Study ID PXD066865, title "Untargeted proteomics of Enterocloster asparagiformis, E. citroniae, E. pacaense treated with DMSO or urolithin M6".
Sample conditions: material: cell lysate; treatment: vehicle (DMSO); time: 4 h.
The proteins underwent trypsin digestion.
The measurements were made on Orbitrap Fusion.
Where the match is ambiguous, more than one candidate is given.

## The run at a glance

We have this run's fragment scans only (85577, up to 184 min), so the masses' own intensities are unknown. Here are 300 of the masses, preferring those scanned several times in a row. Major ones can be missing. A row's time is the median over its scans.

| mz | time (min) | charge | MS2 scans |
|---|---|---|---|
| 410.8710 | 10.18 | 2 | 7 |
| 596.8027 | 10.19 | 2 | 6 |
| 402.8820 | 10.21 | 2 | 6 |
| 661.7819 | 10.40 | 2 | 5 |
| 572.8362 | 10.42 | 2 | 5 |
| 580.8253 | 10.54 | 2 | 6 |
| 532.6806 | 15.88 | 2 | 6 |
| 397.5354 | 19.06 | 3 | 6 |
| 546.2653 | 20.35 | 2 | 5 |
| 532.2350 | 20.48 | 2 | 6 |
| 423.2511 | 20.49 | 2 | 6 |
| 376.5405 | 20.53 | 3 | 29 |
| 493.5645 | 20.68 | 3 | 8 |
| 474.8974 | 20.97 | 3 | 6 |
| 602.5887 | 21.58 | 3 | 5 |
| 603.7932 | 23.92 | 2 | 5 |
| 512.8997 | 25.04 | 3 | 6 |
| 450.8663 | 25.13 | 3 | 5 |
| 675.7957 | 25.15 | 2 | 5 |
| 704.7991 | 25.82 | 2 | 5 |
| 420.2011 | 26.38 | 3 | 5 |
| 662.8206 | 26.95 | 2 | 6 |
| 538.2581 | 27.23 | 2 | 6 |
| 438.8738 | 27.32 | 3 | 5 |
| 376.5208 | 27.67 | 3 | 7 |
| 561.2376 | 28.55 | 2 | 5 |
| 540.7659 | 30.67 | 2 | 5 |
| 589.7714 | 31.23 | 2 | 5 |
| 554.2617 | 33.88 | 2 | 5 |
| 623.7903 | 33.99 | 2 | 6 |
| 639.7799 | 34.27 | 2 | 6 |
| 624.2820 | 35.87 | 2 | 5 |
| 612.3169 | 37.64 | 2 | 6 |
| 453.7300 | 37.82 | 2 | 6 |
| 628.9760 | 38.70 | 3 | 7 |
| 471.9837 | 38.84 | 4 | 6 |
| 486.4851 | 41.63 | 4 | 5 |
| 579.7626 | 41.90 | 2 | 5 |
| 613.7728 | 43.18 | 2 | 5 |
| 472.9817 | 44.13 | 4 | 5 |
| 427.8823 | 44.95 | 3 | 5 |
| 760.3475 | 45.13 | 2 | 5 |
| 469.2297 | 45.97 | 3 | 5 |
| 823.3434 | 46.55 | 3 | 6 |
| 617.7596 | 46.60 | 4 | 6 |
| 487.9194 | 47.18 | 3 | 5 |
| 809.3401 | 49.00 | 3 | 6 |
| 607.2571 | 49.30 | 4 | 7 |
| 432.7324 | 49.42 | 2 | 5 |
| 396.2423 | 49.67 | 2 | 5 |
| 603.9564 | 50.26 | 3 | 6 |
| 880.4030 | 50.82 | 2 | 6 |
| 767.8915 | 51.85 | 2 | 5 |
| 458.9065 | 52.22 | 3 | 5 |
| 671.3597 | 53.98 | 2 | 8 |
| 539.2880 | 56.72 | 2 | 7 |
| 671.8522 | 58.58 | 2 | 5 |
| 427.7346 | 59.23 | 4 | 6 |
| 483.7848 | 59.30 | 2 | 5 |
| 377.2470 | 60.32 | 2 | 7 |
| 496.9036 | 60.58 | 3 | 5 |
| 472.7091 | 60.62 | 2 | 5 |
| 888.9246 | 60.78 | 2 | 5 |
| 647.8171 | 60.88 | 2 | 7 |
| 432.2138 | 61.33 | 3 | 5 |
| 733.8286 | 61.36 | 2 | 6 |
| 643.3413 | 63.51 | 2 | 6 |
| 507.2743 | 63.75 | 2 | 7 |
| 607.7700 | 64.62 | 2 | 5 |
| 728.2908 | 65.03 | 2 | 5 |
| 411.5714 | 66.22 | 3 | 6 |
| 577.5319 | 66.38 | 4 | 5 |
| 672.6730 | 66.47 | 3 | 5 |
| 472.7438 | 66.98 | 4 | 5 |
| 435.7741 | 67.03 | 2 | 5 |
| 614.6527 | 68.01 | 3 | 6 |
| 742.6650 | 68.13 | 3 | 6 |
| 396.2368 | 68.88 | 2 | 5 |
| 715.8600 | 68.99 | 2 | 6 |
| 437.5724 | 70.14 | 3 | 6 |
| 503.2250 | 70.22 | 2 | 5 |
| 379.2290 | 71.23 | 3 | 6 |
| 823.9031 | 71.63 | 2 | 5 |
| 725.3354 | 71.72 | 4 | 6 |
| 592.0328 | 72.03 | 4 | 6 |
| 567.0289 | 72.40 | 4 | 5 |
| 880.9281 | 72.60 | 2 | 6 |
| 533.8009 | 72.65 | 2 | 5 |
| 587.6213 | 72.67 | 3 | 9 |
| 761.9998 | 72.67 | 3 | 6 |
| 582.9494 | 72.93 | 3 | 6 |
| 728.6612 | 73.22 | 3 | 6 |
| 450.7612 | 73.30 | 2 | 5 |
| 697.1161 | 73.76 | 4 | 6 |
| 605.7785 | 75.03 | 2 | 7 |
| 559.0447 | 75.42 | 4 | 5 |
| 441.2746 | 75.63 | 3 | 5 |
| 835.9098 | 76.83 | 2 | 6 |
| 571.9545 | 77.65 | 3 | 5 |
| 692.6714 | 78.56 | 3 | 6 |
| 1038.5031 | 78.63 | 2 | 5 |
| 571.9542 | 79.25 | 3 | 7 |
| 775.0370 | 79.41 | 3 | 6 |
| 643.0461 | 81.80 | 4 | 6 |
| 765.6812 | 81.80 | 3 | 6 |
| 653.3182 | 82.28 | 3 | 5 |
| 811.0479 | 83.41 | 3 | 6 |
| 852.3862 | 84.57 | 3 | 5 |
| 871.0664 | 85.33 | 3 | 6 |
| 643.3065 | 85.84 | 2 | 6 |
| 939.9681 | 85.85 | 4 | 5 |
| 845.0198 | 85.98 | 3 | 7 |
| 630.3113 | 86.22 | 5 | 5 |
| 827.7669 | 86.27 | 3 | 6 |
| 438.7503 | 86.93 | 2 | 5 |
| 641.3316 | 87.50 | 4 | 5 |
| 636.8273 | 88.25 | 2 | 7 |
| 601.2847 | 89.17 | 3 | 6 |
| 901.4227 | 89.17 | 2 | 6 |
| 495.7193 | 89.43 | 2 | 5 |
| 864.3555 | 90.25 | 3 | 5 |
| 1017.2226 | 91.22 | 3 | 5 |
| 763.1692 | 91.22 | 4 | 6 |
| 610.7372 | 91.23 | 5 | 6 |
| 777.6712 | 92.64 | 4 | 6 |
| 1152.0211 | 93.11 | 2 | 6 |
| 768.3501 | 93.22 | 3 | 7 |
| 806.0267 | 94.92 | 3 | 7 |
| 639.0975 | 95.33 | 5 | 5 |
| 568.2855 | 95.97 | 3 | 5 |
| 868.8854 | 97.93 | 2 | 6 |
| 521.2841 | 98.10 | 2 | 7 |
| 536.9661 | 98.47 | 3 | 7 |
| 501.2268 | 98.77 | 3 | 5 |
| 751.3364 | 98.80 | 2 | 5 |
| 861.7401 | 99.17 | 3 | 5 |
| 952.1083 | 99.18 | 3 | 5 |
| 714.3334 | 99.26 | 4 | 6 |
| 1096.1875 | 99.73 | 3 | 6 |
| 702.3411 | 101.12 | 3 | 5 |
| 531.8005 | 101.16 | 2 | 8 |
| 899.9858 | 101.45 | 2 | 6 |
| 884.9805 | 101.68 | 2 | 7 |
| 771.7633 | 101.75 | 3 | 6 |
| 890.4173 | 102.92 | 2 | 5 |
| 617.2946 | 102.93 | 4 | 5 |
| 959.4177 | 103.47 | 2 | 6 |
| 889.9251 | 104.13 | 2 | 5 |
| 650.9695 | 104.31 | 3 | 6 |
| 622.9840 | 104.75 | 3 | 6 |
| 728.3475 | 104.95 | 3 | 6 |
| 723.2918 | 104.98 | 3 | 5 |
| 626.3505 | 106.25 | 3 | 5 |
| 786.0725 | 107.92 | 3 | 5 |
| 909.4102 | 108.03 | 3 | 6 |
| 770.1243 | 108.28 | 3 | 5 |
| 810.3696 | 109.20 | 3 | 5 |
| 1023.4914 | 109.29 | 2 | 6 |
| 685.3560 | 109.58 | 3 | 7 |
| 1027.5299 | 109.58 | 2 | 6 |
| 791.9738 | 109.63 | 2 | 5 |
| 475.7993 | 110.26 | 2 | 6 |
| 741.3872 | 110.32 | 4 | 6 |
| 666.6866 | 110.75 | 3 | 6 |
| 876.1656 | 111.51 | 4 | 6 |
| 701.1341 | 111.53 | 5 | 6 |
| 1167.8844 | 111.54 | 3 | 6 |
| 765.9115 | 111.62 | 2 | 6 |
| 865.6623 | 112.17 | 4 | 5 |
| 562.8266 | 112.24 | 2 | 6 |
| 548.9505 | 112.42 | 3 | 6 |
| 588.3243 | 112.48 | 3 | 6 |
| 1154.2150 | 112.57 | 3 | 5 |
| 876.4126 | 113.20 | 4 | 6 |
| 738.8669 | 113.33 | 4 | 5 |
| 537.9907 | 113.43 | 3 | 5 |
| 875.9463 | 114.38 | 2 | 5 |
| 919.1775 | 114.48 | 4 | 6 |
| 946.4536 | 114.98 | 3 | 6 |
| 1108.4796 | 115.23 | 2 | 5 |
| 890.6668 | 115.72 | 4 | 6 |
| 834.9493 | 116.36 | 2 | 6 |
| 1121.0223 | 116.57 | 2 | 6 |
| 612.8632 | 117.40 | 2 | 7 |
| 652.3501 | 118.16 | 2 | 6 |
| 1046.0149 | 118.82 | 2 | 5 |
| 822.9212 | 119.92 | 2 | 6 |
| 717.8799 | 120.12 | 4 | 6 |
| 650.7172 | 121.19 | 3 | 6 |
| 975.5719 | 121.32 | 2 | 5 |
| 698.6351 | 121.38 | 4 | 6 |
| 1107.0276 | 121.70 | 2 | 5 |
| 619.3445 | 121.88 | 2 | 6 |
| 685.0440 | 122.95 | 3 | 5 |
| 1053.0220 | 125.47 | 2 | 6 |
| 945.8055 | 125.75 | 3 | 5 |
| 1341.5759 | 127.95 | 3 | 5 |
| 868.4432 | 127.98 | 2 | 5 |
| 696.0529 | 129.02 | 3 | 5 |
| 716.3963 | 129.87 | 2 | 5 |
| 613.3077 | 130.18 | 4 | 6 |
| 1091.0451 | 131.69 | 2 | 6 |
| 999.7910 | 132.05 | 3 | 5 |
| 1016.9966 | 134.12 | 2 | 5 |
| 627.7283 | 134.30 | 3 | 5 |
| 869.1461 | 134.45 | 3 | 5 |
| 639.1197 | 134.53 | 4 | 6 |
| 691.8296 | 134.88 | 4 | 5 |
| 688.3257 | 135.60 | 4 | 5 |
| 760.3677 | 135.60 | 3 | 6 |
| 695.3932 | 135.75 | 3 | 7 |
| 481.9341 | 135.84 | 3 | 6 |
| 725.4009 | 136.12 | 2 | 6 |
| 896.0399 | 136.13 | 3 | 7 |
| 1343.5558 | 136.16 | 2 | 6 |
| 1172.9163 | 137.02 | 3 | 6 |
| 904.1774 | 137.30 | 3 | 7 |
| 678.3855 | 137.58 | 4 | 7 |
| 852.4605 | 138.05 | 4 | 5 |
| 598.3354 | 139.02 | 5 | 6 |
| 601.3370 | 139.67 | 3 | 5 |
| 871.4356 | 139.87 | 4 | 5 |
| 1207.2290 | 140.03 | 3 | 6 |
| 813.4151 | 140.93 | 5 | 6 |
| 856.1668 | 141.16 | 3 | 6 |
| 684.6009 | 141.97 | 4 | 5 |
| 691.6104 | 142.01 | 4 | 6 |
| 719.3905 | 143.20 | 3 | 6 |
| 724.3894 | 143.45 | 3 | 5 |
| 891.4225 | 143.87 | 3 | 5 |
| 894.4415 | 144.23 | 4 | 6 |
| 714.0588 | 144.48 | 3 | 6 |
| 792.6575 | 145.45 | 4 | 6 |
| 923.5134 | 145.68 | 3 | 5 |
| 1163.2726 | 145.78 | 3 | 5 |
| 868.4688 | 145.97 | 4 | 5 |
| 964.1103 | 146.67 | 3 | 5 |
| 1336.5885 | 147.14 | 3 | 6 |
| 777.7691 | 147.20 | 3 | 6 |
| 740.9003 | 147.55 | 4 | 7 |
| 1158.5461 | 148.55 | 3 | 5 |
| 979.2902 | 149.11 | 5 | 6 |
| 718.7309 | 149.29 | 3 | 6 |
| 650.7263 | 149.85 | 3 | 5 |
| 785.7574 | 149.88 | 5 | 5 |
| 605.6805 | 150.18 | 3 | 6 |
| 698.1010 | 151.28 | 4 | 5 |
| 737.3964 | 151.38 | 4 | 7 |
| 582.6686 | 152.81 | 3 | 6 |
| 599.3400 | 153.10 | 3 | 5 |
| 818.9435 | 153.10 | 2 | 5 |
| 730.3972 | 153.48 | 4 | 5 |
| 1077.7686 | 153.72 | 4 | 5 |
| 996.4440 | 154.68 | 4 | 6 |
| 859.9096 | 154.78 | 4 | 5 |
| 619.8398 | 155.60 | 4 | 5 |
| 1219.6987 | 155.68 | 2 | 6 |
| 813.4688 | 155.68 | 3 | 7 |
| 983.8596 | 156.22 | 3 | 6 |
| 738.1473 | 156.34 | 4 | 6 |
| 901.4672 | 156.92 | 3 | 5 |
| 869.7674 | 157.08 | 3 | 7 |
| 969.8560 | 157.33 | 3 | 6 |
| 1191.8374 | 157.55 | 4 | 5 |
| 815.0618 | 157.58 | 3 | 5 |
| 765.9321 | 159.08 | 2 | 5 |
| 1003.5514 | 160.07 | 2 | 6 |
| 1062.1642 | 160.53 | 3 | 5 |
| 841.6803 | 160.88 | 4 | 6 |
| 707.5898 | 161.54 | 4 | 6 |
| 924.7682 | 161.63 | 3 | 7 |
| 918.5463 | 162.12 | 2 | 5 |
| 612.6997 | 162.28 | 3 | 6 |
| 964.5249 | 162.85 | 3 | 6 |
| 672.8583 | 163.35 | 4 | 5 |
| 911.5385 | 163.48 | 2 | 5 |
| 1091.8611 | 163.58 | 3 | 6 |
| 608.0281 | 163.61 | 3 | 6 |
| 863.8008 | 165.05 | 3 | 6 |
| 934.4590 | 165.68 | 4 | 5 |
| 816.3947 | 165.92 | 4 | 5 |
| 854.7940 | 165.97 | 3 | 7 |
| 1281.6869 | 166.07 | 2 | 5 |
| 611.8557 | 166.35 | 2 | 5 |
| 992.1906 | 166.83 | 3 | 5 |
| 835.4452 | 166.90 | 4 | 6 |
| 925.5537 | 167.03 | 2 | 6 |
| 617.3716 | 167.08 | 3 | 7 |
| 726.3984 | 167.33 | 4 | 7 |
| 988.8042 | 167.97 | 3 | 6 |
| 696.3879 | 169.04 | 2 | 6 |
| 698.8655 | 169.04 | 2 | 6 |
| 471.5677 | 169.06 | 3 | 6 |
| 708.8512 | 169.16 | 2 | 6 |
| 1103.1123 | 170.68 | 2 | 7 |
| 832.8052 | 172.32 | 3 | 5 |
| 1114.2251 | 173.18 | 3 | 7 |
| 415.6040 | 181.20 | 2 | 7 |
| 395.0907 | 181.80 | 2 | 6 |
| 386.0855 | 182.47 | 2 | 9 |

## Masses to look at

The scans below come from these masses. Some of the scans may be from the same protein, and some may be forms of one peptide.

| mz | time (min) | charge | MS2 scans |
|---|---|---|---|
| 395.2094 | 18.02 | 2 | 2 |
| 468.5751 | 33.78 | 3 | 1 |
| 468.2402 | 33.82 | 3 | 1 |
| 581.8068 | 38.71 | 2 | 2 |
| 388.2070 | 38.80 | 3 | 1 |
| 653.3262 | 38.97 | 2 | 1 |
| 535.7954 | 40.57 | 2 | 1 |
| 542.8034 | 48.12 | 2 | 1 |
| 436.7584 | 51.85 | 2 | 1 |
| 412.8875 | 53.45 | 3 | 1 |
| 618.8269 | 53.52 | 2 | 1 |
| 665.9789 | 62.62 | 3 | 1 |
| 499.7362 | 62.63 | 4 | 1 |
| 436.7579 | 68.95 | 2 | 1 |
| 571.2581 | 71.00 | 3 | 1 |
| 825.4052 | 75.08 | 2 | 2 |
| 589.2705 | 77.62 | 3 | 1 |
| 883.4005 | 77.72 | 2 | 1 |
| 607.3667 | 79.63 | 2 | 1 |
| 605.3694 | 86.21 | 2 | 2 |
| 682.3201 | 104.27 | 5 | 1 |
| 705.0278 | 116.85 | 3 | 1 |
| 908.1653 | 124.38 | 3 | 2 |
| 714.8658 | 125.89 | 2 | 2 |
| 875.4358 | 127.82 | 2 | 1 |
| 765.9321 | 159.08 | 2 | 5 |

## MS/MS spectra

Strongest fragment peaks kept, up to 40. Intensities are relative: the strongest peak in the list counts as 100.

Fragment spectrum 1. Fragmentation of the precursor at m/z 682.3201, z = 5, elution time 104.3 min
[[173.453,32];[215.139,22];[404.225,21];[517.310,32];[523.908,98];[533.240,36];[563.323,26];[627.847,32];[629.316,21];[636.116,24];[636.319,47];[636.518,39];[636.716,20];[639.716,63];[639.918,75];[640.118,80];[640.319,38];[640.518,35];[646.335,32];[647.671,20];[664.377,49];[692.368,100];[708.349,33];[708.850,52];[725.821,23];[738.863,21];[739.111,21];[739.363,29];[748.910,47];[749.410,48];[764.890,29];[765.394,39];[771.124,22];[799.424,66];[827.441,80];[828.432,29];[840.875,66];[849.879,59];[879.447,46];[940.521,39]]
Leading candidate: not identified

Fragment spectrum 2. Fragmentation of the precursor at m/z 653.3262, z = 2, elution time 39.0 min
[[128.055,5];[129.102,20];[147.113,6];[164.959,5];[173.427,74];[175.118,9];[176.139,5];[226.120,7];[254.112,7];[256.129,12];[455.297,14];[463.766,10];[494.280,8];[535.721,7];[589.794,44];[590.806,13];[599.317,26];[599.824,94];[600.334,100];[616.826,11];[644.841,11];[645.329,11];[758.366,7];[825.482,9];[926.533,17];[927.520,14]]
Leading candidate: unknown

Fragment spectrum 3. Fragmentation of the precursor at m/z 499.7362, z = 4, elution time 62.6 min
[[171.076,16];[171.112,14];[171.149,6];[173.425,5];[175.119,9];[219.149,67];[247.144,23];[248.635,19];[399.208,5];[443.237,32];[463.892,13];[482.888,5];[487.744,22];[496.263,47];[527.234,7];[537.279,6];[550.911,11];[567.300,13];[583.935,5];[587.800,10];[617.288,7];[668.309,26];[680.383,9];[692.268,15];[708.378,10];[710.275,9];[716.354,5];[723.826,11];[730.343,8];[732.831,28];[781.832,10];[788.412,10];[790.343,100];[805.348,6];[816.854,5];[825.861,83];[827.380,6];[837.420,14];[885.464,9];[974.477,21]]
Leading candidate: FVVADEC[+58.0055]TVHENYKQR
Certainty: fairly high
Other possibilities: none close
Assignments:
ion	m/z
internal VA	171.112
y(1)+	175.119
a(2)+	219.149
b(2)+	247.144
y(7)++	487.744
y(12)+++	527.234
y(8)++	537.279
y(13)+++	550.911
y(14)+++	583.935
y(9)++	587.800
y(10)++	668.309
y(5)+	708.378
y(11)-H2O++	723.826
y(11)++	732.831
y(12)-NH3++	781.832
y(12)++	790.343
y(13)-H2O++	816.854
y(13)++	825.861
y(6)+	837.420
y(7)+	974.477

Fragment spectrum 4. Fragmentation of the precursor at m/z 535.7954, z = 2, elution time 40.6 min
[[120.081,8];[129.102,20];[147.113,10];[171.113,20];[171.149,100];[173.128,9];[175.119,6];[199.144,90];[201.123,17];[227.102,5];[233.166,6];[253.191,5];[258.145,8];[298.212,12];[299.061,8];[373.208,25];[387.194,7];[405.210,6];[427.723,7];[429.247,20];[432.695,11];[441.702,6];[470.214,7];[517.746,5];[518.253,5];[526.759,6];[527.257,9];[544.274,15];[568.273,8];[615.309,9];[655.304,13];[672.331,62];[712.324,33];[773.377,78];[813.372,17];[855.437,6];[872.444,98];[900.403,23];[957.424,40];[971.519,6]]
Leading candidate: VVVTGAGNPEK
Certainty: high
Other possibilities: none close
Assignments:
ion	m/z
y(1)-H2O+	129.102
y(1)+	147.113
a(2)+	171.149
internal VT-CO	173.128
b(2)+	199.144
internal VT	201.123
internal PE	227.102
y(2)-H2O+	258.145
b(3)+	298.212
y(3)+	373.208
y(8)++	387.194
y(9)-H2O++	427.723
y(5)+	544.274
y(6)+	615.309
y(7)-NH3+	655.304
y(7)+	672.331
y(8)+	773.377
y(9)+	872.444
y(10)+	971.519

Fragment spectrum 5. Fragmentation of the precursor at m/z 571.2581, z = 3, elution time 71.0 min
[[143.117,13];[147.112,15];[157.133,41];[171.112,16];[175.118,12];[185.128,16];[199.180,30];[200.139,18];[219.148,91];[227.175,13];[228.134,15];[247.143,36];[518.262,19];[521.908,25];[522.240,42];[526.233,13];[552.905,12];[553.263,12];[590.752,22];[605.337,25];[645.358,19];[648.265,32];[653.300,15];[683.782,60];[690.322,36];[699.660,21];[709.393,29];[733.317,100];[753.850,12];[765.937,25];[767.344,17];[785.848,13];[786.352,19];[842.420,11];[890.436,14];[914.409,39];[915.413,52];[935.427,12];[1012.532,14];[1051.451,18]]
Relative to scan 3, the neutral mass is about 284.16 Da lighter. Recurring here: that scan's b(2)+. Shifted by that mass, divided by the ion's charge: that scan's y(6)+ to 553.263 (y(4)+ here), y(7)+ to 690.322 (y(5)+ here), y(10)++ to 526.233 (y(8)++ here), y(11)++ to 590.752 (y(9)++ here), y(12)++ to 648.265 (y(10)++ here).
Leading candidate: FVVADEC[+58.0055]TVHENYK
Certainty: fairly high
Other possibilities: none close
Assignments:
ion	m/z
internal VA-CO	143.117
y(1)+	147.112
internal VA	171.112
a(2)+	219.148
b(2)+	247.143
y(13)+++	522.240
y(8)++	526.233
y(4)+	553.263
y(9)++	590.752
y(10)++	648.265
y(11)++	683.782
y(5)+	690.322
y(12)++	733.317
y(7)+	890.436
y(8)+	1051.451

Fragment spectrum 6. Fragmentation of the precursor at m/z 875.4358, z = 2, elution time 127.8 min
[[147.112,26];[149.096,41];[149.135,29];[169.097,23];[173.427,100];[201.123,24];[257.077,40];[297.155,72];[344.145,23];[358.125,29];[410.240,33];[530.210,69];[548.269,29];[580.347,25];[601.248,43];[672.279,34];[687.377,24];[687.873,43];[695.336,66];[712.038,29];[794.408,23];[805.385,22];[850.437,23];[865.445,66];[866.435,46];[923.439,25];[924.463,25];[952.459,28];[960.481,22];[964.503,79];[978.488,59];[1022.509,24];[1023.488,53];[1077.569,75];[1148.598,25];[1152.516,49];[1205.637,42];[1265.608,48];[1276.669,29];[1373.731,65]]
Leading candidate: ALTAQLEADVEDFTAR
Certainty: low
Other possibilities: none close
Assignments:
ion	m/z
b(6)-H2O+	580.347
prec-H2O++	866.435
y(9)+	1023.488
y(10)+	1152.516
y(11)+	1265.608

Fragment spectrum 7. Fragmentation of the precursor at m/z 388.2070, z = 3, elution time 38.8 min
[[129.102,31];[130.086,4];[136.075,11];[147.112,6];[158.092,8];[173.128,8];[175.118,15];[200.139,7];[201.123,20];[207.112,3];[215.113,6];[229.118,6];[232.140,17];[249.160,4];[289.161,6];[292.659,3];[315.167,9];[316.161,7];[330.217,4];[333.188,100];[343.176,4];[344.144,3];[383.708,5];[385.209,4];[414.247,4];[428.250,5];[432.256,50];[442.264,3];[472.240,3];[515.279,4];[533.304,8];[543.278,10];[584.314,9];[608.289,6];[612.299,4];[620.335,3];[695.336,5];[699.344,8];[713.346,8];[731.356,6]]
Leading candidate: AKDIDSTVTGR
Certainty: high
Other possibilities: none close
Assignments:
ion	m/z
y(1)-NH3+	158.092
internal TV-CO	173.128
y(1)+	175.118
b(2)+	200.139
internal TV	201.123
y(2)-NH3+	215.113
internal DI	229.118
y(2)+	232.140
b(3)+	315.167
y(3)-NH3+	316.161
y(3)+	333.188
internal DID	344.144
y(4)-H2O+	414.247
b(4)+	428.250
y(4)+	432.256
internal KDID	472.240
a(5)+	515.279
y(5)+	533.304
b(5)+	543.278
b(6)-H2O+	612.299
y(6)+	620.335
b(7)-H2O+	713.346
b(7)+	731.356

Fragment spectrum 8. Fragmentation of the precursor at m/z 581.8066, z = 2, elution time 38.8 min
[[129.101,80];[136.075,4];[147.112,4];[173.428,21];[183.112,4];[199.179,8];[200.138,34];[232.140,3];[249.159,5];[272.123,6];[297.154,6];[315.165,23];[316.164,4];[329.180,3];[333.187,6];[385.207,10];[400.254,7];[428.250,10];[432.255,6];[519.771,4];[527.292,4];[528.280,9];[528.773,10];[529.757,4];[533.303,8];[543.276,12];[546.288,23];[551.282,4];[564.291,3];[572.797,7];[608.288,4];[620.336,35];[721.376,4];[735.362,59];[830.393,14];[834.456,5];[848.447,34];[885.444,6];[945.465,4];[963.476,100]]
The same neutral mass as scan 7, in a different charge state and at about the same time. Shared peaks include scan 7's b(3)+, b(4)+, b(5)+, y(2)+, y(3)+, y(4)+, y(5)+ and y(6)+.
Leading candidate: AKDIDSTVTGR
Certainty: high
Other possibilities: none close
Assignments:
ion	m/z
b(2)-NH3+	183.112
b(2)+	200.138
y(2)+	232.140
b(3)-H2O+	297.154
b(3)+	315.165
y(3)-NH3+	316.164
y(3)+	333.187
a(4)+	400.254
b(4)+	428.250
y(4)+	432.255
y(5)+	533.303
b(5)+	543.276
y(10)++	546.288
prec-H2O++	572.797
y(6)+	620.336
y(7)+	735.362
y(8)+	848.447
y(9)-H2O+	945.465
y(9)+	963.476

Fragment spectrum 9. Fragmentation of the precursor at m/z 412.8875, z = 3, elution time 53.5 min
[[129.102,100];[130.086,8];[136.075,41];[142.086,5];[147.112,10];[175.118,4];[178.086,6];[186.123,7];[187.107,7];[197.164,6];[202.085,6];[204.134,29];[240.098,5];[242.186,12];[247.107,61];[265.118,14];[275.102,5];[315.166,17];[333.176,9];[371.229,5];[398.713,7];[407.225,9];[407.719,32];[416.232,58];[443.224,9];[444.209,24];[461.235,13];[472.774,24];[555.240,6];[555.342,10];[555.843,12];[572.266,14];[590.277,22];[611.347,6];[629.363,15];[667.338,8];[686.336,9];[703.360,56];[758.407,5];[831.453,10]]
Leading candidate: EYIKLEQEGK
Certainty: high
Other possibilities: none close
Assignments:
ion	m/z
y(1)-H2O+	129.102
y(1)-NH3+	130.086
Imm-Y	136.075
y(1)+	147.112
y(2)-H2O+	186.123
y(2)-NH3+	187.107
y(2)+	204.134
internal IK	242.186
a(2)+	265.118
b(2)-H2O+	275.102
y(3)-H2O+	315.166
y(3)+	333.176
internal KLE	371.229
y(7)-H2O++	407.225
y(7)-NH3++	407.719
y(7)++	416.232
y(4)-H2O+	443.224
y(4)-NH3+	444.209
y(4)+	461.235
y(8)++	472.774
y(5)-H2O+	572.266
y(5)+	590.277
b(5)-H2O+	629.363
y(6)-NH3+	686.336
y(6)+	703.360
b(6)-H2O+	758.407
y(7)+	831.453

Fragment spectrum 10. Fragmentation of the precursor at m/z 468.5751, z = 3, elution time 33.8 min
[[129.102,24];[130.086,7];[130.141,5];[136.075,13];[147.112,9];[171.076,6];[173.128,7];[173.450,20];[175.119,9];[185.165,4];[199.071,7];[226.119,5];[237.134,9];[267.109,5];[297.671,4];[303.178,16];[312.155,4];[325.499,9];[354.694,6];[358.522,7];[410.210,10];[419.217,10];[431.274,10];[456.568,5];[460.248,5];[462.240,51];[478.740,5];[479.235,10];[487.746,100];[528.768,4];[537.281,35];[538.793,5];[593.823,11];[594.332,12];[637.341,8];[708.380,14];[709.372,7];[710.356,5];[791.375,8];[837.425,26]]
Leading candidate: ESIVHENYKQR picked at isotope +1
Certainty: high
Other possibilities: none close
Assignments:
ion	m/z
Imm-Y	136.075
y(1)+	175.119
b(2)-H2O+	199.071
internal VH	237.134
internal HE	267.109
y(4)++	297.671
y(2)+	303.178
b(3)-H2O+	312.155
y(5)++	354.694
y(8)+++	358.522
y(6)-H2O++	410.210
y(6)++	419.217
y(3)+	431.274
prec-H2O+++	462.240
y(7)-H2O++	478.740
y(7)-NH3++	479.235
y(7)++	487.746
y(8)-NH3++	528.768
y(8)++	537.281
y(9)++	593.823
y(4)+	594.332
y(10)++	637.341
y(5)+	708.380
b(7)-H2O+	791.375
y(6)+	837.425

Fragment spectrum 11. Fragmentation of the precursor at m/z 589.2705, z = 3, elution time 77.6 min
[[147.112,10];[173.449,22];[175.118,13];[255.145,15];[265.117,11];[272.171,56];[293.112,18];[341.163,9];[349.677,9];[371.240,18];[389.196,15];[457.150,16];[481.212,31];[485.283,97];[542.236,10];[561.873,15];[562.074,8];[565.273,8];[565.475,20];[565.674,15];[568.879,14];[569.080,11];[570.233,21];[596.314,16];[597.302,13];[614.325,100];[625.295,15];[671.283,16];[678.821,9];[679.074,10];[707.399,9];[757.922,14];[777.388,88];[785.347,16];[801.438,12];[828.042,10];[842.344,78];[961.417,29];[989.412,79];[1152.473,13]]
Leading candidate: AC[+58.0055]SHITGGGFYENVPR
Certainty: fairly high
Other possibilities: none close
Assignments:
ion	m/z
y(1)+	175.118
y(2)-NH3+	255.145
internal YE-CO	265.117
y(2)+	272.171
internal YE	293.112
y(3)+	371.240
y(6)++	389.196
b(4)+	457.150
y(4)+	485.283
a(5)+	542.236
b(5)+	570.233
y(5)-H2O+	596.314
y(5)-NH3+	597.302
y(5)+	614.325
b(6)+	671.283
y(6)+	777.388
b(9)+	842.344
a(10)+	961.417
b(10)+	989.412
b(11)+	1152.473

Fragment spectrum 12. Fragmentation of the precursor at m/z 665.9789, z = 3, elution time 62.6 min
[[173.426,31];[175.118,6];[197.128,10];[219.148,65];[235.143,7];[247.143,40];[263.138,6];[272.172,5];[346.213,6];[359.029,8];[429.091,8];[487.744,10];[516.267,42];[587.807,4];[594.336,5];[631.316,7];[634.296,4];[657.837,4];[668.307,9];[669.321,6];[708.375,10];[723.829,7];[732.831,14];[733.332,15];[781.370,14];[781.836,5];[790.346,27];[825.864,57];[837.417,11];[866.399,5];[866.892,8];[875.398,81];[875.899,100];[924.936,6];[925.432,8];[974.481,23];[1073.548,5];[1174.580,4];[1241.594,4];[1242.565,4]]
Same neutral mass as scan 3, in a different charge state and at about the same time. Shared peaks include that scan's y(6)+, y(7)+, y(7)++, y(9)++, y(10)++, y(11)++, y(12)++ and y(13)++.
Leading candidate: FVVADEC[+58.0055]TVHENYKQR
Certainty: fairly high
Other possibilities: none close
Assignments:
ion	m/z
y(1)+	175.118
a(2)+	219.148
b(2)+	247.143
b(3)+	346.213
y(7)++	487.744
y(9)++	587.807
y(4)+	594.336
y(10)++	668.307
y(5)+	708.375
y(11)-H2O++	723.829
y(11)++	732.831
y(11)++ isotope	733.332
y(12)-NH3++	781.836
y(12)++	790.346
y(13)++	825.864
y(6)+	837.417
y(14)-H2O++	866.399
y(14)-NH3++	866.892
y(14)++	875.398
y(14)++ isotope	875.899
y(15)++	924.936
y(15)++ isotope	925.432
y(7)+	974.481
y(8)+	1073.548
y(9)+	1174.580

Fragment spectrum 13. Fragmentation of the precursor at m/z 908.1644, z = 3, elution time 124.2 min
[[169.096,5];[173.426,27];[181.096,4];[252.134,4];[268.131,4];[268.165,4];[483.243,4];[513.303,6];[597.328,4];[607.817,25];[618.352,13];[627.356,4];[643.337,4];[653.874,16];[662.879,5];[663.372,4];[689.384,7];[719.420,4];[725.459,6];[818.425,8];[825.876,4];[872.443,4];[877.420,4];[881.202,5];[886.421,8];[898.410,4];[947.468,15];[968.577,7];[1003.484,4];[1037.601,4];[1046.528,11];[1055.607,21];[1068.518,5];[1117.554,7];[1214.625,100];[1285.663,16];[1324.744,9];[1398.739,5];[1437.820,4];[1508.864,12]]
Leading candidate: KVDGIVITAASPTALAPAVEEATEAGIK
Certainty: high
Other possibilities: none close
Assignments:
ion	m/z
internal AP	169.096
internal PAV	268.165
b(5)+	513.303
y(12)++	607.817
y(6)+	618.352
b(13)++	627.356
y(13)++	643.337
b(14)-H2O++	653.874
b(14)++	662.879
y(7)+	689.384
b(15)++	719.420
b(7)+	725.459
y(8)+	818.425
y(9)+	947.468
b(10)+	968.577
b(11)-H2O+	1037.601
y(10)+	1046.528
b(11)+	1055.607
y(12)+	1214.625
y(13)+	1285.663
b(14)+	1324.744
y(14)+	1398.739
b(15)+	1437.820
b(16)+	1508.864

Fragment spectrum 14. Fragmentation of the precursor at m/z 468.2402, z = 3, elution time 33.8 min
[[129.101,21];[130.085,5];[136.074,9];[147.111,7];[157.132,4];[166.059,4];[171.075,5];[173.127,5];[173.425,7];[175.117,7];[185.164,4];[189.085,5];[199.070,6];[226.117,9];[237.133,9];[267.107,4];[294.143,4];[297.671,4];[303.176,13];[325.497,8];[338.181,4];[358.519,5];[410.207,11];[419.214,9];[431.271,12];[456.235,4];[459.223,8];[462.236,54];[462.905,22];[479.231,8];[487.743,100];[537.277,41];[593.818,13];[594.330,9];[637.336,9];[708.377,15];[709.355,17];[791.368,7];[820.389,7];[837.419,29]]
Leading candidate: ESIVHENYKQR
Certainty: high
Other possibilities: none close
Assignments:
ion	m/z
Imm-Y	136.074
y(1)+	175.117
a(2)+	189.085
b(2)-H2O+	199.070
internal VH	237.133
internal HE	267.107
y(4)++	297.671
y(2)+	303.176
y(8)+++	358.519
y(6)-H2O++	410.207
y(6)++	419.214
y(3)+	431.271
prec-H2O+++	462.236
y(7)-NH3++	479.231
y(7)++	487.743
y(8)++	537.277
y(9)++	593.818
y(4)+	594.330
y(10)++	637.336
y(5)+	708.377
b(7)-H2O+	791.368
y(6)-NH3+	820.389
y(6)+	837.419

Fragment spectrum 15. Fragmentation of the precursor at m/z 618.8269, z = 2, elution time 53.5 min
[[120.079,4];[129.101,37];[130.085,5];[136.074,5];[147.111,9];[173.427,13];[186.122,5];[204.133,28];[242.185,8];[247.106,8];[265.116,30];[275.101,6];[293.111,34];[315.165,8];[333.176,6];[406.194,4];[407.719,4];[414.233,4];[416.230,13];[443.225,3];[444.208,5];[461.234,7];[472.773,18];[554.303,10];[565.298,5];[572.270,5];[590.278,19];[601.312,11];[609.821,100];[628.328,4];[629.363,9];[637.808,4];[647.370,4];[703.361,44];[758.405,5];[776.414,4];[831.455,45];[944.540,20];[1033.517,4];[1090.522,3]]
Same neutral mass as scan 9, at another charge and at about the same time. The peaks in common include that scan's y(2)+, y(3)+, y(4)+, y(5)+, y(6)+, y(7)+, y(7)++ and y(8)++.
Leading candidate: EYIKLEQEGK
Certainty: high
Other possibilities: none close
Assignments:
ion	m/z
y(1)-H2O+	129.101
y(1)-NH3+	130.085
Imm-Y	136.074
y(1)+	147.111
y(2)-H2O+	186.122
y(2)+	204.133
internal IK	242.185
a(2)+	265.116
b(2)-H2O+	275.101
b(2)+	293.111
y(3)-H2O+	315.165
y(3)+	333.176
b(3)+	406.194
y(7)-NH3++	407.719
y(7)++	416.230
y(4)-H2O+	443.225
y(4)-NH3+	444.208
y(4)+	461.234
y(8)++	472.773
y(9)++	554.303
y(5)-H2O+	572.270
y(5)+	590.278
prec-H2O++	609.821
b(5)-H2O+	629.363
b(5)+	647.370
y(6)+	703.361
b(6)-H2O+	758.405
b(6)+	776.414
y(7)+	831.455
y(8)+	944.540
b(8)+	1033.517
b(9)+	1090.522

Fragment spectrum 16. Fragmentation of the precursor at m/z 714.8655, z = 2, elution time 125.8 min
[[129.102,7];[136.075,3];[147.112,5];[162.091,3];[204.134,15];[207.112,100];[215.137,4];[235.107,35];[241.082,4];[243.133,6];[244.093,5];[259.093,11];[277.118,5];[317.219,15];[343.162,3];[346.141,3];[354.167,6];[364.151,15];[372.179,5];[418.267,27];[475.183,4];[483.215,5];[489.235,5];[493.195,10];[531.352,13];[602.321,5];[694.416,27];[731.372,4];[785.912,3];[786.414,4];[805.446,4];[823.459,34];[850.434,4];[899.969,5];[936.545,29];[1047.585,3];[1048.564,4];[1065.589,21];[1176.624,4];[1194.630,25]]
Leading candidate: SFEELEYLTLGK
Certainty: high
Other possibilities: none close
Assignments:
ion	m/z
y(1)-H2O+	129.102
Imm-Y	136.075
y(1)+	147.112
y(2)+	204.134
a(2)+	207.112
b(2)+	235.107
internal EE-H2O	241.082
internal EL	243.133
internal EE	259.093
internal FE	277.118
y(3)+	317.219
b(3)-H2O+	346.141
internal EEL-H2O	354.167
b(3)+	364.151
internal EEL	372.179
y(4)+	418.267
b(4)-H2O+	475.183
b(4)+	493.195
y(5)+	531.352
y(6)+	694.416
y(7)-H2O+	805.446
y(7)+	823.459
y(8)+	936.545
y(9)-H2O+	1047.585
y(9)-NH3+	1048.564
y(9)+	1065.589
y(10)-H2O+	1176.624
y(10)+	1194.630

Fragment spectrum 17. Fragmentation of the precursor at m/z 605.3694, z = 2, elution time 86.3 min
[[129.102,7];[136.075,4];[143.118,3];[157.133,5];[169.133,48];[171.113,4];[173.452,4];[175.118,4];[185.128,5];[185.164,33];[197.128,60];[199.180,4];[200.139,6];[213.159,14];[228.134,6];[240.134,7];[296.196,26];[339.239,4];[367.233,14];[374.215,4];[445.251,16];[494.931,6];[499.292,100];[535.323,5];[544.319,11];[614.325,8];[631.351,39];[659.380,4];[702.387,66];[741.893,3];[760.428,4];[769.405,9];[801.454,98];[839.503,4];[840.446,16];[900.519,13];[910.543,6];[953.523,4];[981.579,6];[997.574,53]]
Leading candidate: VIPVVASVAQAR
Certainty: high
Other possibilities: none close
Assignments:
ion	m/z
internal VA-CO	143.118
internal PV-CO	169.133
internal VA	171.113
y(1)+	175.118
a(2)+	185.164
internal PV	197.128
b(2)+	213.159
internal PVV	296.196
internal PVVA	367.233
y(3)+	374.215
y(4)+	445.251
y(10)++	499.292
y(5)+	544.319
y(6)-NH3+	614.325
y(6)+	631.351
y(7)+	702.387
y(8)+	801.454
y(9)+	900.519
y(10)+	997.574

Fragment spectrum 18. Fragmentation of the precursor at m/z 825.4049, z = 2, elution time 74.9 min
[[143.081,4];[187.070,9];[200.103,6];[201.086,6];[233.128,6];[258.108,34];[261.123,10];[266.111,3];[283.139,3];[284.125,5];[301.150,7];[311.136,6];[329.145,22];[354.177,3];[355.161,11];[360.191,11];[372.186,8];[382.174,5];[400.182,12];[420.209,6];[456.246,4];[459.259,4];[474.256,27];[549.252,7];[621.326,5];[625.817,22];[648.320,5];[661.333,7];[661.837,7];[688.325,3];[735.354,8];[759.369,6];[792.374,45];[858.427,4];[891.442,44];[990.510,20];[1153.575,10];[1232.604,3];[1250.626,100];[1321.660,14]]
Leading candidate: AAGEAPYVVGSVESGEK
Certainty: high
Other possibilities: none close
Assignments:
ion	m/z
b(2)+	143.081
internal GE	187.070
b(3)+	200.103
internal EA	201.086
internal PY-CO	233.128
internal AGE	258.108
internal PY	261.123
a(4)+	301.150
b(4)-H2O+	311.136
b(4)+	329.145
internal GEAP	355.161
internal PYV	360.191
a(5)+	372.186
b(5)-H2O+	382.174
b(5)+	400.182
y(4)+	420.209
internal PYVV	459.259
y(5)+	549.252
y(12)++	625.817
y(6)+	648.320
y(13)++	661.333
y(13)++ isotope	661.837
y(7)+	735.354
b(8)+	759.369
y(8)+	792.374
y(9)+	891.442
y(10)+	990.510
y(11)+	1153.575
y(12)+	1250.626
y(13)+	1321.660

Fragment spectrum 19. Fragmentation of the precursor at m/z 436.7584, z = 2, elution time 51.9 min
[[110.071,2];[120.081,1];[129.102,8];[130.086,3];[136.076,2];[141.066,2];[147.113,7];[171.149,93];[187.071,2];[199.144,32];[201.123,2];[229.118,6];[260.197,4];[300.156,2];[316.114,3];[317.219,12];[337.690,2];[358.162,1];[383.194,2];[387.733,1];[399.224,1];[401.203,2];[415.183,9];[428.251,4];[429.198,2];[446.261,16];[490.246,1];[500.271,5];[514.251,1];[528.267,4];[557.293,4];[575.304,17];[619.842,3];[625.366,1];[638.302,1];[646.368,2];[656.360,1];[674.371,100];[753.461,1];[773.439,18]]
Leading candidate: VVVEEGIK
Certainty: high
Other possibilities: none close
Assignments:
ion	m/z
y(1)-H2O+	129.102
y(1)-NH3+	130.086
y(1)+	147.113
a(2)+	171.149
internal EG	187.071
b(2)+	199.144
internal VE-CO	201.123
internal VE	229.118
y(2)+	260.197
internal EGI	300.156
internal EEG	316.114
y(3)+	317.219
y(6)++	337.690
internal VEE	358.162
internal VEEG	415.183
y(4)-H2O+	428.251
internal EEGI	429.198
y(4)+	446.261
y(5)-H2O+	557.293
y(5)+	575.304
y(6)-H2O+	656.360
y(6)+	674.371
y(7)+	773.439

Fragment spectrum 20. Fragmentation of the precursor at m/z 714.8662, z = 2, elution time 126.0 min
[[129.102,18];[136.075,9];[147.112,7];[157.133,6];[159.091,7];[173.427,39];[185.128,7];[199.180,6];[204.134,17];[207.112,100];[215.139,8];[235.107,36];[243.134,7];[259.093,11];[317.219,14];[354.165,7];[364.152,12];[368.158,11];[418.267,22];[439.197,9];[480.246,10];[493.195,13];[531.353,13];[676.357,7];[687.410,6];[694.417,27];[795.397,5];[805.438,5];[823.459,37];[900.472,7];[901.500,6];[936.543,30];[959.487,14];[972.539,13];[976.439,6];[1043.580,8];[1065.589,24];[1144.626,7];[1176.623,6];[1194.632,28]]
Same precursor as scan 16 and at about the same time. Shared peaks include that scan's y(3)+, y(4)+, y(5)+, y(6)+, y(7)+, y(8)+, y(9)+ and y(10)+.
Leading candidate: SFEELEYLTLGK
Certainty: high
Other possibilities: none close
Assignments:
ion	m/z
y(1)-H2O+	129.102
Imm-Y	136.075
y(1)+	147.112
y(2)+	204.134
a(2)+	207.112
internal LT	215.139
b(2)+	235.107
internal EL	243.134
internal EE	259.093
y(3)+	317.219
b(3)+	364.152
y(4)+	418.267
b(4)+	493.195
y(5)+	531.353
y(6)+	694.417
y(7)+	823.459
y(8)+	936.543
y(9)+	1065.589
y(10)-H2O+	1176.623
y(10)+	1194.632

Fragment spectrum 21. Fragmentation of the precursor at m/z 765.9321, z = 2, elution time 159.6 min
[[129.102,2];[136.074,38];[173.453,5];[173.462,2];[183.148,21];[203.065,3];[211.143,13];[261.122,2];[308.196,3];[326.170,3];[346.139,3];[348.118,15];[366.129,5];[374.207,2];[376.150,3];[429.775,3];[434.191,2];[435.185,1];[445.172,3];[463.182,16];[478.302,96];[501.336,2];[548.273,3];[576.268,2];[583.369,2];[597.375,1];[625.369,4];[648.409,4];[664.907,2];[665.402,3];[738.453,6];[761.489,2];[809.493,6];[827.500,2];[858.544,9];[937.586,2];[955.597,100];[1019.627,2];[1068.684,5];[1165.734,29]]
Leading candidate: DSYPIPPIFGLLAK
Certainty: high
Other possibilities: none close
Assignments:
ion	m/z
y(1)-H2O+	129.102
Imm-Y	136.074
internal PI-CO	183.148
b(2)+	203.065
internal PI	211.143
internal YP	261.122
internal PIP	308.196
b(3)-H2O+	348.118
b(3)+	366.129
internal YPI	374.207
y(8)++	429.775
a(4)+	435.185
b(4)-H2O+	445.172
b(4)+	463.182
y(9)++	478.302
y(5)+	501.336
a(5)+	548.273
b(5)+	576.268
y(11)++	583.369
internal PPIFGL	625.369
y(6)+	648.409
y(12)++	664.907
internal PIPPIF	665.402
y(7)+	761.489
y(8)+	858.544
y(9)+	955.597
y(10)+	1068.684
y(11)+	1165.734

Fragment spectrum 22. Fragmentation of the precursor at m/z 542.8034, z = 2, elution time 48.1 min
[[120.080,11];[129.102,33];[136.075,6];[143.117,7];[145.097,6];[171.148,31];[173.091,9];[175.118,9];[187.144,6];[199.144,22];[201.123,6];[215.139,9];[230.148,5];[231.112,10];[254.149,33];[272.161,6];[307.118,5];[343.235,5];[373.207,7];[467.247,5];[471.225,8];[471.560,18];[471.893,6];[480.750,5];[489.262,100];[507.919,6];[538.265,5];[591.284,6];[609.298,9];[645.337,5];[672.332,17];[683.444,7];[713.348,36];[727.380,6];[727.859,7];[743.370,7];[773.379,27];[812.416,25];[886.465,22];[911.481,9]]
Leading candidate: VVITGAGNPEK
Certainty: fairly high
Other possibilities: none close
Assignments:
ion	m/z
y(1)-H2O+	129.102
a(2)+	171.148
b(2)+	199.144
y(3)+	373.207
y(7)+	672.332
y(8)+	773.379
y(9)+	886.465
Further peaks fit a co-eluting peptide: ATVVGTTSYGK, 2+, precursor 542.29. Ions: b(2)+ 173.091, b(3)+ 272.161, y(7)+ 713.348, y(8)+ 812.416, y(9)+ 911.481

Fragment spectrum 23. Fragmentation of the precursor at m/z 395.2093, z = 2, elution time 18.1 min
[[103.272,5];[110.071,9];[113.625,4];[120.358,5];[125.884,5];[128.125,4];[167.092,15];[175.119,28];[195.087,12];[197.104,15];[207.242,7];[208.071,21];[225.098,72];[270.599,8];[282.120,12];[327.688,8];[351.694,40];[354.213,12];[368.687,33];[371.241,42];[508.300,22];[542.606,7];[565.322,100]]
Leading candidate: SHGHPVR
Certainty: high
Other possibilities: none close
Assignments:
ion	m/z
Imm-H	110.071
internal HG-CO	167.092
y(1)+	175.119
internal HG	195.087
a(2)+	197.104
b(2)+	225.098
b(3)+	282.120
y(6)++	351.694
y(3)-NH3+	354.213
y(3)+	371.241
y(4)+	508.300
y(5)+	565.322

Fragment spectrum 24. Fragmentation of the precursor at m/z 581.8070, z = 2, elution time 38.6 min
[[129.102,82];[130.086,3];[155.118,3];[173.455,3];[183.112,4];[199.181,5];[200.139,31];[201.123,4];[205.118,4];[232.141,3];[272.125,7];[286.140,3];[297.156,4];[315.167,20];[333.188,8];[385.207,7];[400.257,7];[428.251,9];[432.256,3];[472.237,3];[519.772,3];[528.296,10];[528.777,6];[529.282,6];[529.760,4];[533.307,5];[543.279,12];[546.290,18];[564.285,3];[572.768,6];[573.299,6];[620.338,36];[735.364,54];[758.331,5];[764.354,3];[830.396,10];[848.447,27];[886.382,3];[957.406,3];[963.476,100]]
The same neutral mass as scan 7, at another charge and at about the same time. Shared peaks include that scan's b(3)+, b(4)+, b(5)+, y(2)+, y(3)+, y(4)+, y(5)+ and y(6)+.
Leading candidate: AKDIDSTVTGR
Certainty: high
Other possibilities: none close
Assignments:
ion	m/z
b(2)-NH3+	183.112
b(2)+	200.139
internal TV	201.123
y(2)+	232.141
b(3)-H2O+	297.156
b(3)+	315.167
y(3)+	333.188
a(4)+	400.257
b(4)+	428.251
y(4)+	432.256
internal KDID	472.237
y(5)+	533.307
b(5)+	543.279
y(10)++	546.290
prec-NH3++	573.299
y(6)+	620.338
y(7)+	735.364
y(8)+	848.447
y(9)+	963.476

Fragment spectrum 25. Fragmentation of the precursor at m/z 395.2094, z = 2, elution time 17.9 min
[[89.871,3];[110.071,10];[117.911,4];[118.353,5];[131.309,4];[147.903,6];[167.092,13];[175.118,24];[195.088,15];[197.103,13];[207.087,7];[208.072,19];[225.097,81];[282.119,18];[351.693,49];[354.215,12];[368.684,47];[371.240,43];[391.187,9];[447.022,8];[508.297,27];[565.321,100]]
Same precursor as scan 23 and at about the same time. Recurring here: scan 23's b(2)+, b(3)+, y(1)+, y(3)+, y(4)+, y(5)+ and y(6)++.
Leading candidate: SHGHPVR
Certainty: high
Other possibilities: none close
Assignments:
ion	m/z
Imm-H	110.071
internal HG-CO	167.092
y(1)+	175.118
internal HG	195.088
a(2)+	197.103
b(2)-H2O+	207.087
b(2)+	225.097
b(3)+	282.119
y(6)++	351.693
y(3)-NH3+	354.215
y(3)+	371.240
y(4)+	508.297
y(5)+	565.321

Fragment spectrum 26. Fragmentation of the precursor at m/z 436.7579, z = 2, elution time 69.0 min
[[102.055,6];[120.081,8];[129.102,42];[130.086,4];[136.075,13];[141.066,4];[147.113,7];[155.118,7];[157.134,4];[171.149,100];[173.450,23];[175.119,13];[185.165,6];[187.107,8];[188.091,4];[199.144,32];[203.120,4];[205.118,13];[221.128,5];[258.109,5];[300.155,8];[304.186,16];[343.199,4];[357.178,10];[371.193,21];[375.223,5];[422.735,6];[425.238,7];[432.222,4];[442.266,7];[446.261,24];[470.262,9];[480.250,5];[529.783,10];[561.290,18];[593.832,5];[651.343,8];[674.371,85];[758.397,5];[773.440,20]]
The same precursor as scan 19, but 17 min later. Shared peaks include that scan's b(2)+, y(1)+, y(4)+, y(6)+ and y(7)+.
Leading candidate: VVVEEGIK
Certainty: fairly high
Other possibilities: none close
Assignments:
ion	m/z
Imm-E	102.055
y(1)-H2O+	129.102
y(1)-NH3+	130.086
y(1)+	147.113
a(2)+	171.149
b(2)+	199.144
internal EGI	300.155
y(4)+	446.261
y(6)+	674.371
y(7)+	773.440

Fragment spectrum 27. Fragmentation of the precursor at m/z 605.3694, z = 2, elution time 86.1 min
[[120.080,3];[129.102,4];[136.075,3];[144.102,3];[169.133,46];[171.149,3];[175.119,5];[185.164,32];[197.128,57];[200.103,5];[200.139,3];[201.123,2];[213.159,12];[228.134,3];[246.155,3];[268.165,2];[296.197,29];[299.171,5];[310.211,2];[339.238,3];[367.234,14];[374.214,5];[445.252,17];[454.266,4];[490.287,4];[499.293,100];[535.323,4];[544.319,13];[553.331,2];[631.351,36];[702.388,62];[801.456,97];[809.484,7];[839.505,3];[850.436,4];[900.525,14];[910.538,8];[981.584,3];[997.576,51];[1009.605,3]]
Same precursor as scan 17 and at about the same time. Recurring here: scan 17's y(4)+, y(5)+, y(6)+, y(7)+, y(8)+, y(9)+, y(10)+ and y(10)++.
Leading candidate: VIPVVASVAQAR
Certainty: high
Other possibilities: none close
Assignments:
ion	m/z
internal PV-CO	169.133
y(1)+	175.119
a(2)+	185.164
internal PV	197.128
internal AQ	200.103
b(2)+	213.159
y(2)+	246.155
internal PVV	296.197
internal VAQ	299.171
b(3)+	310.211
internal PVVA	367.234
y(3)+	374.214
y(4)+	445.252
internal PVVAS	454.266
y(10)-H2O++	490.287
y(10)++	499.293
y(5)+	544.319
internal PVVASV	553.331
y(6)+	631.351
y(7)+	702.388
y(8)+	801.456
y(9)+	900.525
y(10)+	997.576

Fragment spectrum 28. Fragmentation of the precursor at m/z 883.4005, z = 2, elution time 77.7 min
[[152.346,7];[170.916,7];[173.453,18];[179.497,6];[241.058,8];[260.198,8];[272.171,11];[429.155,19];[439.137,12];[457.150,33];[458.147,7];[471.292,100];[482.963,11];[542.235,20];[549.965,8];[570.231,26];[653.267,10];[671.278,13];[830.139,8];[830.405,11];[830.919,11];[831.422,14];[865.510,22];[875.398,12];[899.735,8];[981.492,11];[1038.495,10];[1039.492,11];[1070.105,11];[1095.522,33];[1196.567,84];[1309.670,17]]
The same neutral mass as scan 11, at another charge and at about the same time. Shared peaks include scan 11's b(4)+, b(5)+, b(6)+ and y(2)+.
Leading candidate: AC[+58.0055]SHITGGGFYENVPR
Certainty: fairly high
Other possibilities: none close
Assignments:
ion	m/z
y(2)+	272.171
a(4)+	429.155
b(4)-H2O+	439.137
b(4)+	457.150
a(5)+	542.235
b(5)+	570.231
b(6)-H2O+	653.267
b(6)+	671.278
y(8)+	981.492
y(9)+	1038.495
y(9)+ isotope	1039.492
y(10)+	1095.522
y(11)+	1196.567
y(12)+	1309.670

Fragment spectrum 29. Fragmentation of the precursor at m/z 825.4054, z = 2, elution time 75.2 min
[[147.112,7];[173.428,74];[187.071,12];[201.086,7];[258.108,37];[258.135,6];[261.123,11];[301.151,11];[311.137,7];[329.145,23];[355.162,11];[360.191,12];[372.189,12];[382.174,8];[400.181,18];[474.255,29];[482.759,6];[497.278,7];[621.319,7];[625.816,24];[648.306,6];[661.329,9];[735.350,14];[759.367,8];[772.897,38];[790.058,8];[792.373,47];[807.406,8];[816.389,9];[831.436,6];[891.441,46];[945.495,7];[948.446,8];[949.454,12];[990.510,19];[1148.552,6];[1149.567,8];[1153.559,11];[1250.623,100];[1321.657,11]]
Same precursor as scan 18 and at about the same time. The peaks in common include that scan's y(8)+, y(9)+, y(10)+, y(11)+, y(12)+, y(12)++, y(13)+ and y(13)++.
Leading candidate: AAGEAPYVVGSVESGEK
Certainty: high
Other possibilities: none close
Assignments:
ion	m/z
y(1)+	147.112
internal GE	187.071
internal EA	201.086
internal AGE	258.108
internal PY	261.123
a(4)+	301.151
b(4)-H2O+	311.137
b(4)+	329.145
internal GEAP	355.162
internal PYV	360.191
a(5)+	372.189
b(5)-H2O+	382.174
b(5)+	400.181
y(12)++	625.816
y(13)++	661.329
y(7)+	735.350
b(8)+	759.367
y(8)+	792.373
prec-H2O++	816.389
y(9)+	891.441
y(10)+	990.510
y(11)+	1153.559
y(12)+	1250.623
y(13)+	1321.657

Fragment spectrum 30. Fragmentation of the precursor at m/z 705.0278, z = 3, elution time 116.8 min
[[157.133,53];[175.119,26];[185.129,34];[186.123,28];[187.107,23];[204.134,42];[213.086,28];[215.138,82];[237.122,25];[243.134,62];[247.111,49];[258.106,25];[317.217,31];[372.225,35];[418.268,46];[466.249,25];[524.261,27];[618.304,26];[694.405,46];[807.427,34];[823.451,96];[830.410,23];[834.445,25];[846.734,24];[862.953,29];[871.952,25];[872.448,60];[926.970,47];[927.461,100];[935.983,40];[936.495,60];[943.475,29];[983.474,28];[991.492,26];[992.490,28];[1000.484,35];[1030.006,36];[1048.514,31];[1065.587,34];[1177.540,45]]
Relative to scan 20, the neutral mass is about 684.34 Da heavier. The peaks in common include scan 20's y(2)+, y(3)+, y(4)+, y(6)+, y(7)+ and y(9)+. Moved by the same mass: scan 20's b(3)+ to 1048.514 (b(9)+ here), b(4)+ to 1177.540 (b(10)+ here).
Leading candidate: LEQEGKSFEELEYLTLGK
Certainty: high
Other possibilities: none close
Assignments:
ion	m/z
y(2)-H2O+	186.123
y(2)-NH3+	187.107
y(2)+	204.134
a(2)+	215.138
b(2)+	243.134
y(3)+	317.217
y(4)+	418.268
y(6)+	694.405
y(14)++	807.427
y(7)+	823.451
y(15)-H2O++	862.953
y(15)++	871.952
y(16)-H2O++	926.970
y(16)-NH3++	927.461
y(16)++	935.983
y(17)-H2O++	991.492
y(17)++	1000.484
b(9)+	1048.514
y(9)+	1065.587
b(10)+	1177.540

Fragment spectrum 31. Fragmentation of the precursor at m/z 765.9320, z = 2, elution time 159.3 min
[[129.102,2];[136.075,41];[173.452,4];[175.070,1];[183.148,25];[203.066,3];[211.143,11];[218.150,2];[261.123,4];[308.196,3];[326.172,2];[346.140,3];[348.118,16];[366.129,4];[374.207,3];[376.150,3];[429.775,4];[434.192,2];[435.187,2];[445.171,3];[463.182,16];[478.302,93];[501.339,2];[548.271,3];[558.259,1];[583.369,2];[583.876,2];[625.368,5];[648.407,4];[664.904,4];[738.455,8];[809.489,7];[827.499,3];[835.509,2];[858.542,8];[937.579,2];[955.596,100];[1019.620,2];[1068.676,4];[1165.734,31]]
Same precursor as scan 21 and at about the same time. Shared peaks include that scan's y(8)+, y(8)++, y(9)+, y(9)++, y(10)+, y(11)+, y(11)++ and y(12)++.
Leading candidate: DSYPIPPIFGLLAK
Certainty: high
Other possibilities: none close
Assignments:
ion	m/z
y(1)-H2O+	129.102
Imm-Y	136.075
a(2)+	175.070
internal PI-CO	183.148
b(2)+	203.066
internal PI	211.143
y(2)+	218.150
internal YP	261.123
internal PIP	308.196
b(3)-H2O+	348.118
b(3)+	366.129
internal YPI	374.207
y(8)++	429.775
a(4)+	435.187
b(4)-H2O+	445.171
b(4)+	463.182
y(9)++	478.302
y(5)+	501.339
b(5)-H2O+	558.259
y(11)++	583.369
y(11)++ isotope	583.876
internal PPIFGL	625.368
y(6)+	648.407
y(12)++	664.904
y(8)+	858.542
y(9)+	955.596
y(10)+	1068.676
y(11)+	1165.734

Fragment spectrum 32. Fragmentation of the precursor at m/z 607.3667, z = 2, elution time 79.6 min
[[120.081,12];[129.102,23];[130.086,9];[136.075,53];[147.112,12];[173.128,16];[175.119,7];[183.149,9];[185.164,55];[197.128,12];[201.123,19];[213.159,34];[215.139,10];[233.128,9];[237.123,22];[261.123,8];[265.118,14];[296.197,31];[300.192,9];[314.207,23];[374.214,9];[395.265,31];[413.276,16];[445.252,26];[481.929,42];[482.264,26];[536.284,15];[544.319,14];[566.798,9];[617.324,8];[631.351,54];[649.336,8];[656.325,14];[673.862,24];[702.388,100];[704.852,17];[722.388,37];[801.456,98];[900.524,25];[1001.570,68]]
Leading candidate: VITVVASVAQAR
Certainty: high
Other possibilities: none close
Assignments:
ion	m/z
internal TV-CO	173.128
y(1)+	175.119
a(2)+	185.164
internal IT-H2O	197.128
internal TV	201.123
b(2)+	213.159
internal IT	215.139
b(3)-H2O+	296.197
internal TVV	300.192
b(3)+	314.207
y(3)+	374.214
b(4)-H2O+	395.265
b(4)+	413.276
y(4)+	445.252
y(5)+	544.319
y(6)+	631.351
y(7)+	702.388
y(8)+	801.456
y(9)+	900.524
y(10)+	1001.570

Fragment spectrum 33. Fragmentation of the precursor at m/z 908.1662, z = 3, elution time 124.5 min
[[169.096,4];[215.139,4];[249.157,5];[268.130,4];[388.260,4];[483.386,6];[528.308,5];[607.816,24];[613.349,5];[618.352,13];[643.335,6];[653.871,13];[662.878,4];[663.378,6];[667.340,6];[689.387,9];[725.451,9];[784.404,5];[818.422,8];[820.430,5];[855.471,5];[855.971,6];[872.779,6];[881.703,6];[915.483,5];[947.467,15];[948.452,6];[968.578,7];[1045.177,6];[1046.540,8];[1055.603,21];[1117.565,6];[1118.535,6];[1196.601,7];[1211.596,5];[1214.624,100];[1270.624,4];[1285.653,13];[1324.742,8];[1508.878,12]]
The same precursor as scan 13 and at about the same time. The peaks in common include scan 13's y(7)+, y(8)+, y(9)+, y(10)+, y(12)+, y(12)++, y(13)+ and y(13)++.
Leading candidate: KVDGIVITAASPTALAPAVEEATEAGIK
Certainty: fairly high
Other possibilities: none close
Assignments:
ion	m/z
internal AP	169.096
internal IT	215.139
y(4)+	388.260
b(11)++	528.308
y(12)++	607.816
y(6)+	618.352
y(13)++	643.335
b(14)-H2O++	653.871
b(14)++	662.878
b(14)++ isotope	663.378
y(7)+	689.387
b(7)+	725.451
y(8)+	818.422
y(9)+	947.467
b(10)+	968.578
y(10)+	1046.540
b(11)+	1055.603
y(11)+	1117.565
y(12)-H2O+	1196.601
y(12)+	1214.624
y(13)+	1285.653
b(14)+	1324.742
b(16)+	1508.878

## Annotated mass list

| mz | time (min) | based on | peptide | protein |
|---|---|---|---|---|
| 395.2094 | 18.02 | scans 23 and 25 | SHGHPVR | fabK |
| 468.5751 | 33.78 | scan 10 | ESIVHENYKQR picked at isotope +1 | a variant or close relative of fabK |
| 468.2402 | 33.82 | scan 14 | ESIVHENYKQR | a variant or close relative of fabK |
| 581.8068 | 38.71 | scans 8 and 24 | AKDIDSTVTGR | fabK |
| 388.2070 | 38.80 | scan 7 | AKDIDSTVTGR | fabK |
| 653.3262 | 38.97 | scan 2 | no label | - |
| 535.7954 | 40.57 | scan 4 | VVVTGAGNPEK | a variant or close relative of fabK |
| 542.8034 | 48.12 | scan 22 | VVITGAGNPEK | fabK |
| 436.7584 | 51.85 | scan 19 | VVVEEGIK | fabK |
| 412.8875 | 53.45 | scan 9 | EYIKLEQEGK | fabK |
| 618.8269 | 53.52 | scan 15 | EYIKLEQEGK | fabK |
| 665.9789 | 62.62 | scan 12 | FVVADEC[+58.0055]TVHENYKQR | fabK |
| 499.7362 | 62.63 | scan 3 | FVVADEC[+58.0055]TVHENYKQR | fabK |
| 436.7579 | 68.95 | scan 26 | VVVEEGIK | fabK |
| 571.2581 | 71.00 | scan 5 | FVVADEC[+58.0055]TVHENYK | fabK |
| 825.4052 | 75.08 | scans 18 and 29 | AAGEAPYVVGSVESGEK | purM |
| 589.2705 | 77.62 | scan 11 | AC[+58.0055]SHITGGGFYENVPR | purM |
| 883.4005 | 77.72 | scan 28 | AC[+58.0055]SHITGGGFYENVPR | purM |
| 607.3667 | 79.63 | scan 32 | VITVVASVAQAR | a variant or close relative of fabK |
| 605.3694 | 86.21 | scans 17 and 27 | VIPVVASVAQAR | fabK |
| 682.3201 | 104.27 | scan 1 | no label | - |
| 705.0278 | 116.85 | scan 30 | LEQEGKSFEELEYLTLGK | fabK |
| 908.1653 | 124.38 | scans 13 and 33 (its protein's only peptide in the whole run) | KVDGIVITAASPTALAPAVEEATEAGIK | ABC transporter substrate-binding protein (A0ABV1DAI5) (rests on one peptide) |
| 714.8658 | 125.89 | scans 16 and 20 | SFEELEYLTLGK | fabK |
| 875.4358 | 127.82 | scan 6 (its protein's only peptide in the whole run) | ALTAQLEADVEDFTAR (uncertain) | Penicillin-binding protein 1A (A0ABV2FYS3), if the peptide is right (rests on one peptide) |
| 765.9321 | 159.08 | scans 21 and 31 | DSYPIPPIFGLLAK | purM |

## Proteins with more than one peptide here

- Scans 3, 4, 5, 7, 8, 9, 10, 12, 14, 15, 16, 17, 19, 20, 22, 23, 24, 25, 26, 27, 30 and 32: 13 peptides of Probable nitronate monooxygenase (fabK, A0ABV1CZS0, Enterocloster hominis) or of its close relatives.
- Scans 11, 18, 21, 28, 29 and 31: 3 peptides of Phosphoribosylformylglycinamidine cyclo-ligase (purM, A0ABV2FZA7, Enterocloster citroniae). These scans cover residues 245-260, 273-286 and 323-339 of its 344 residues.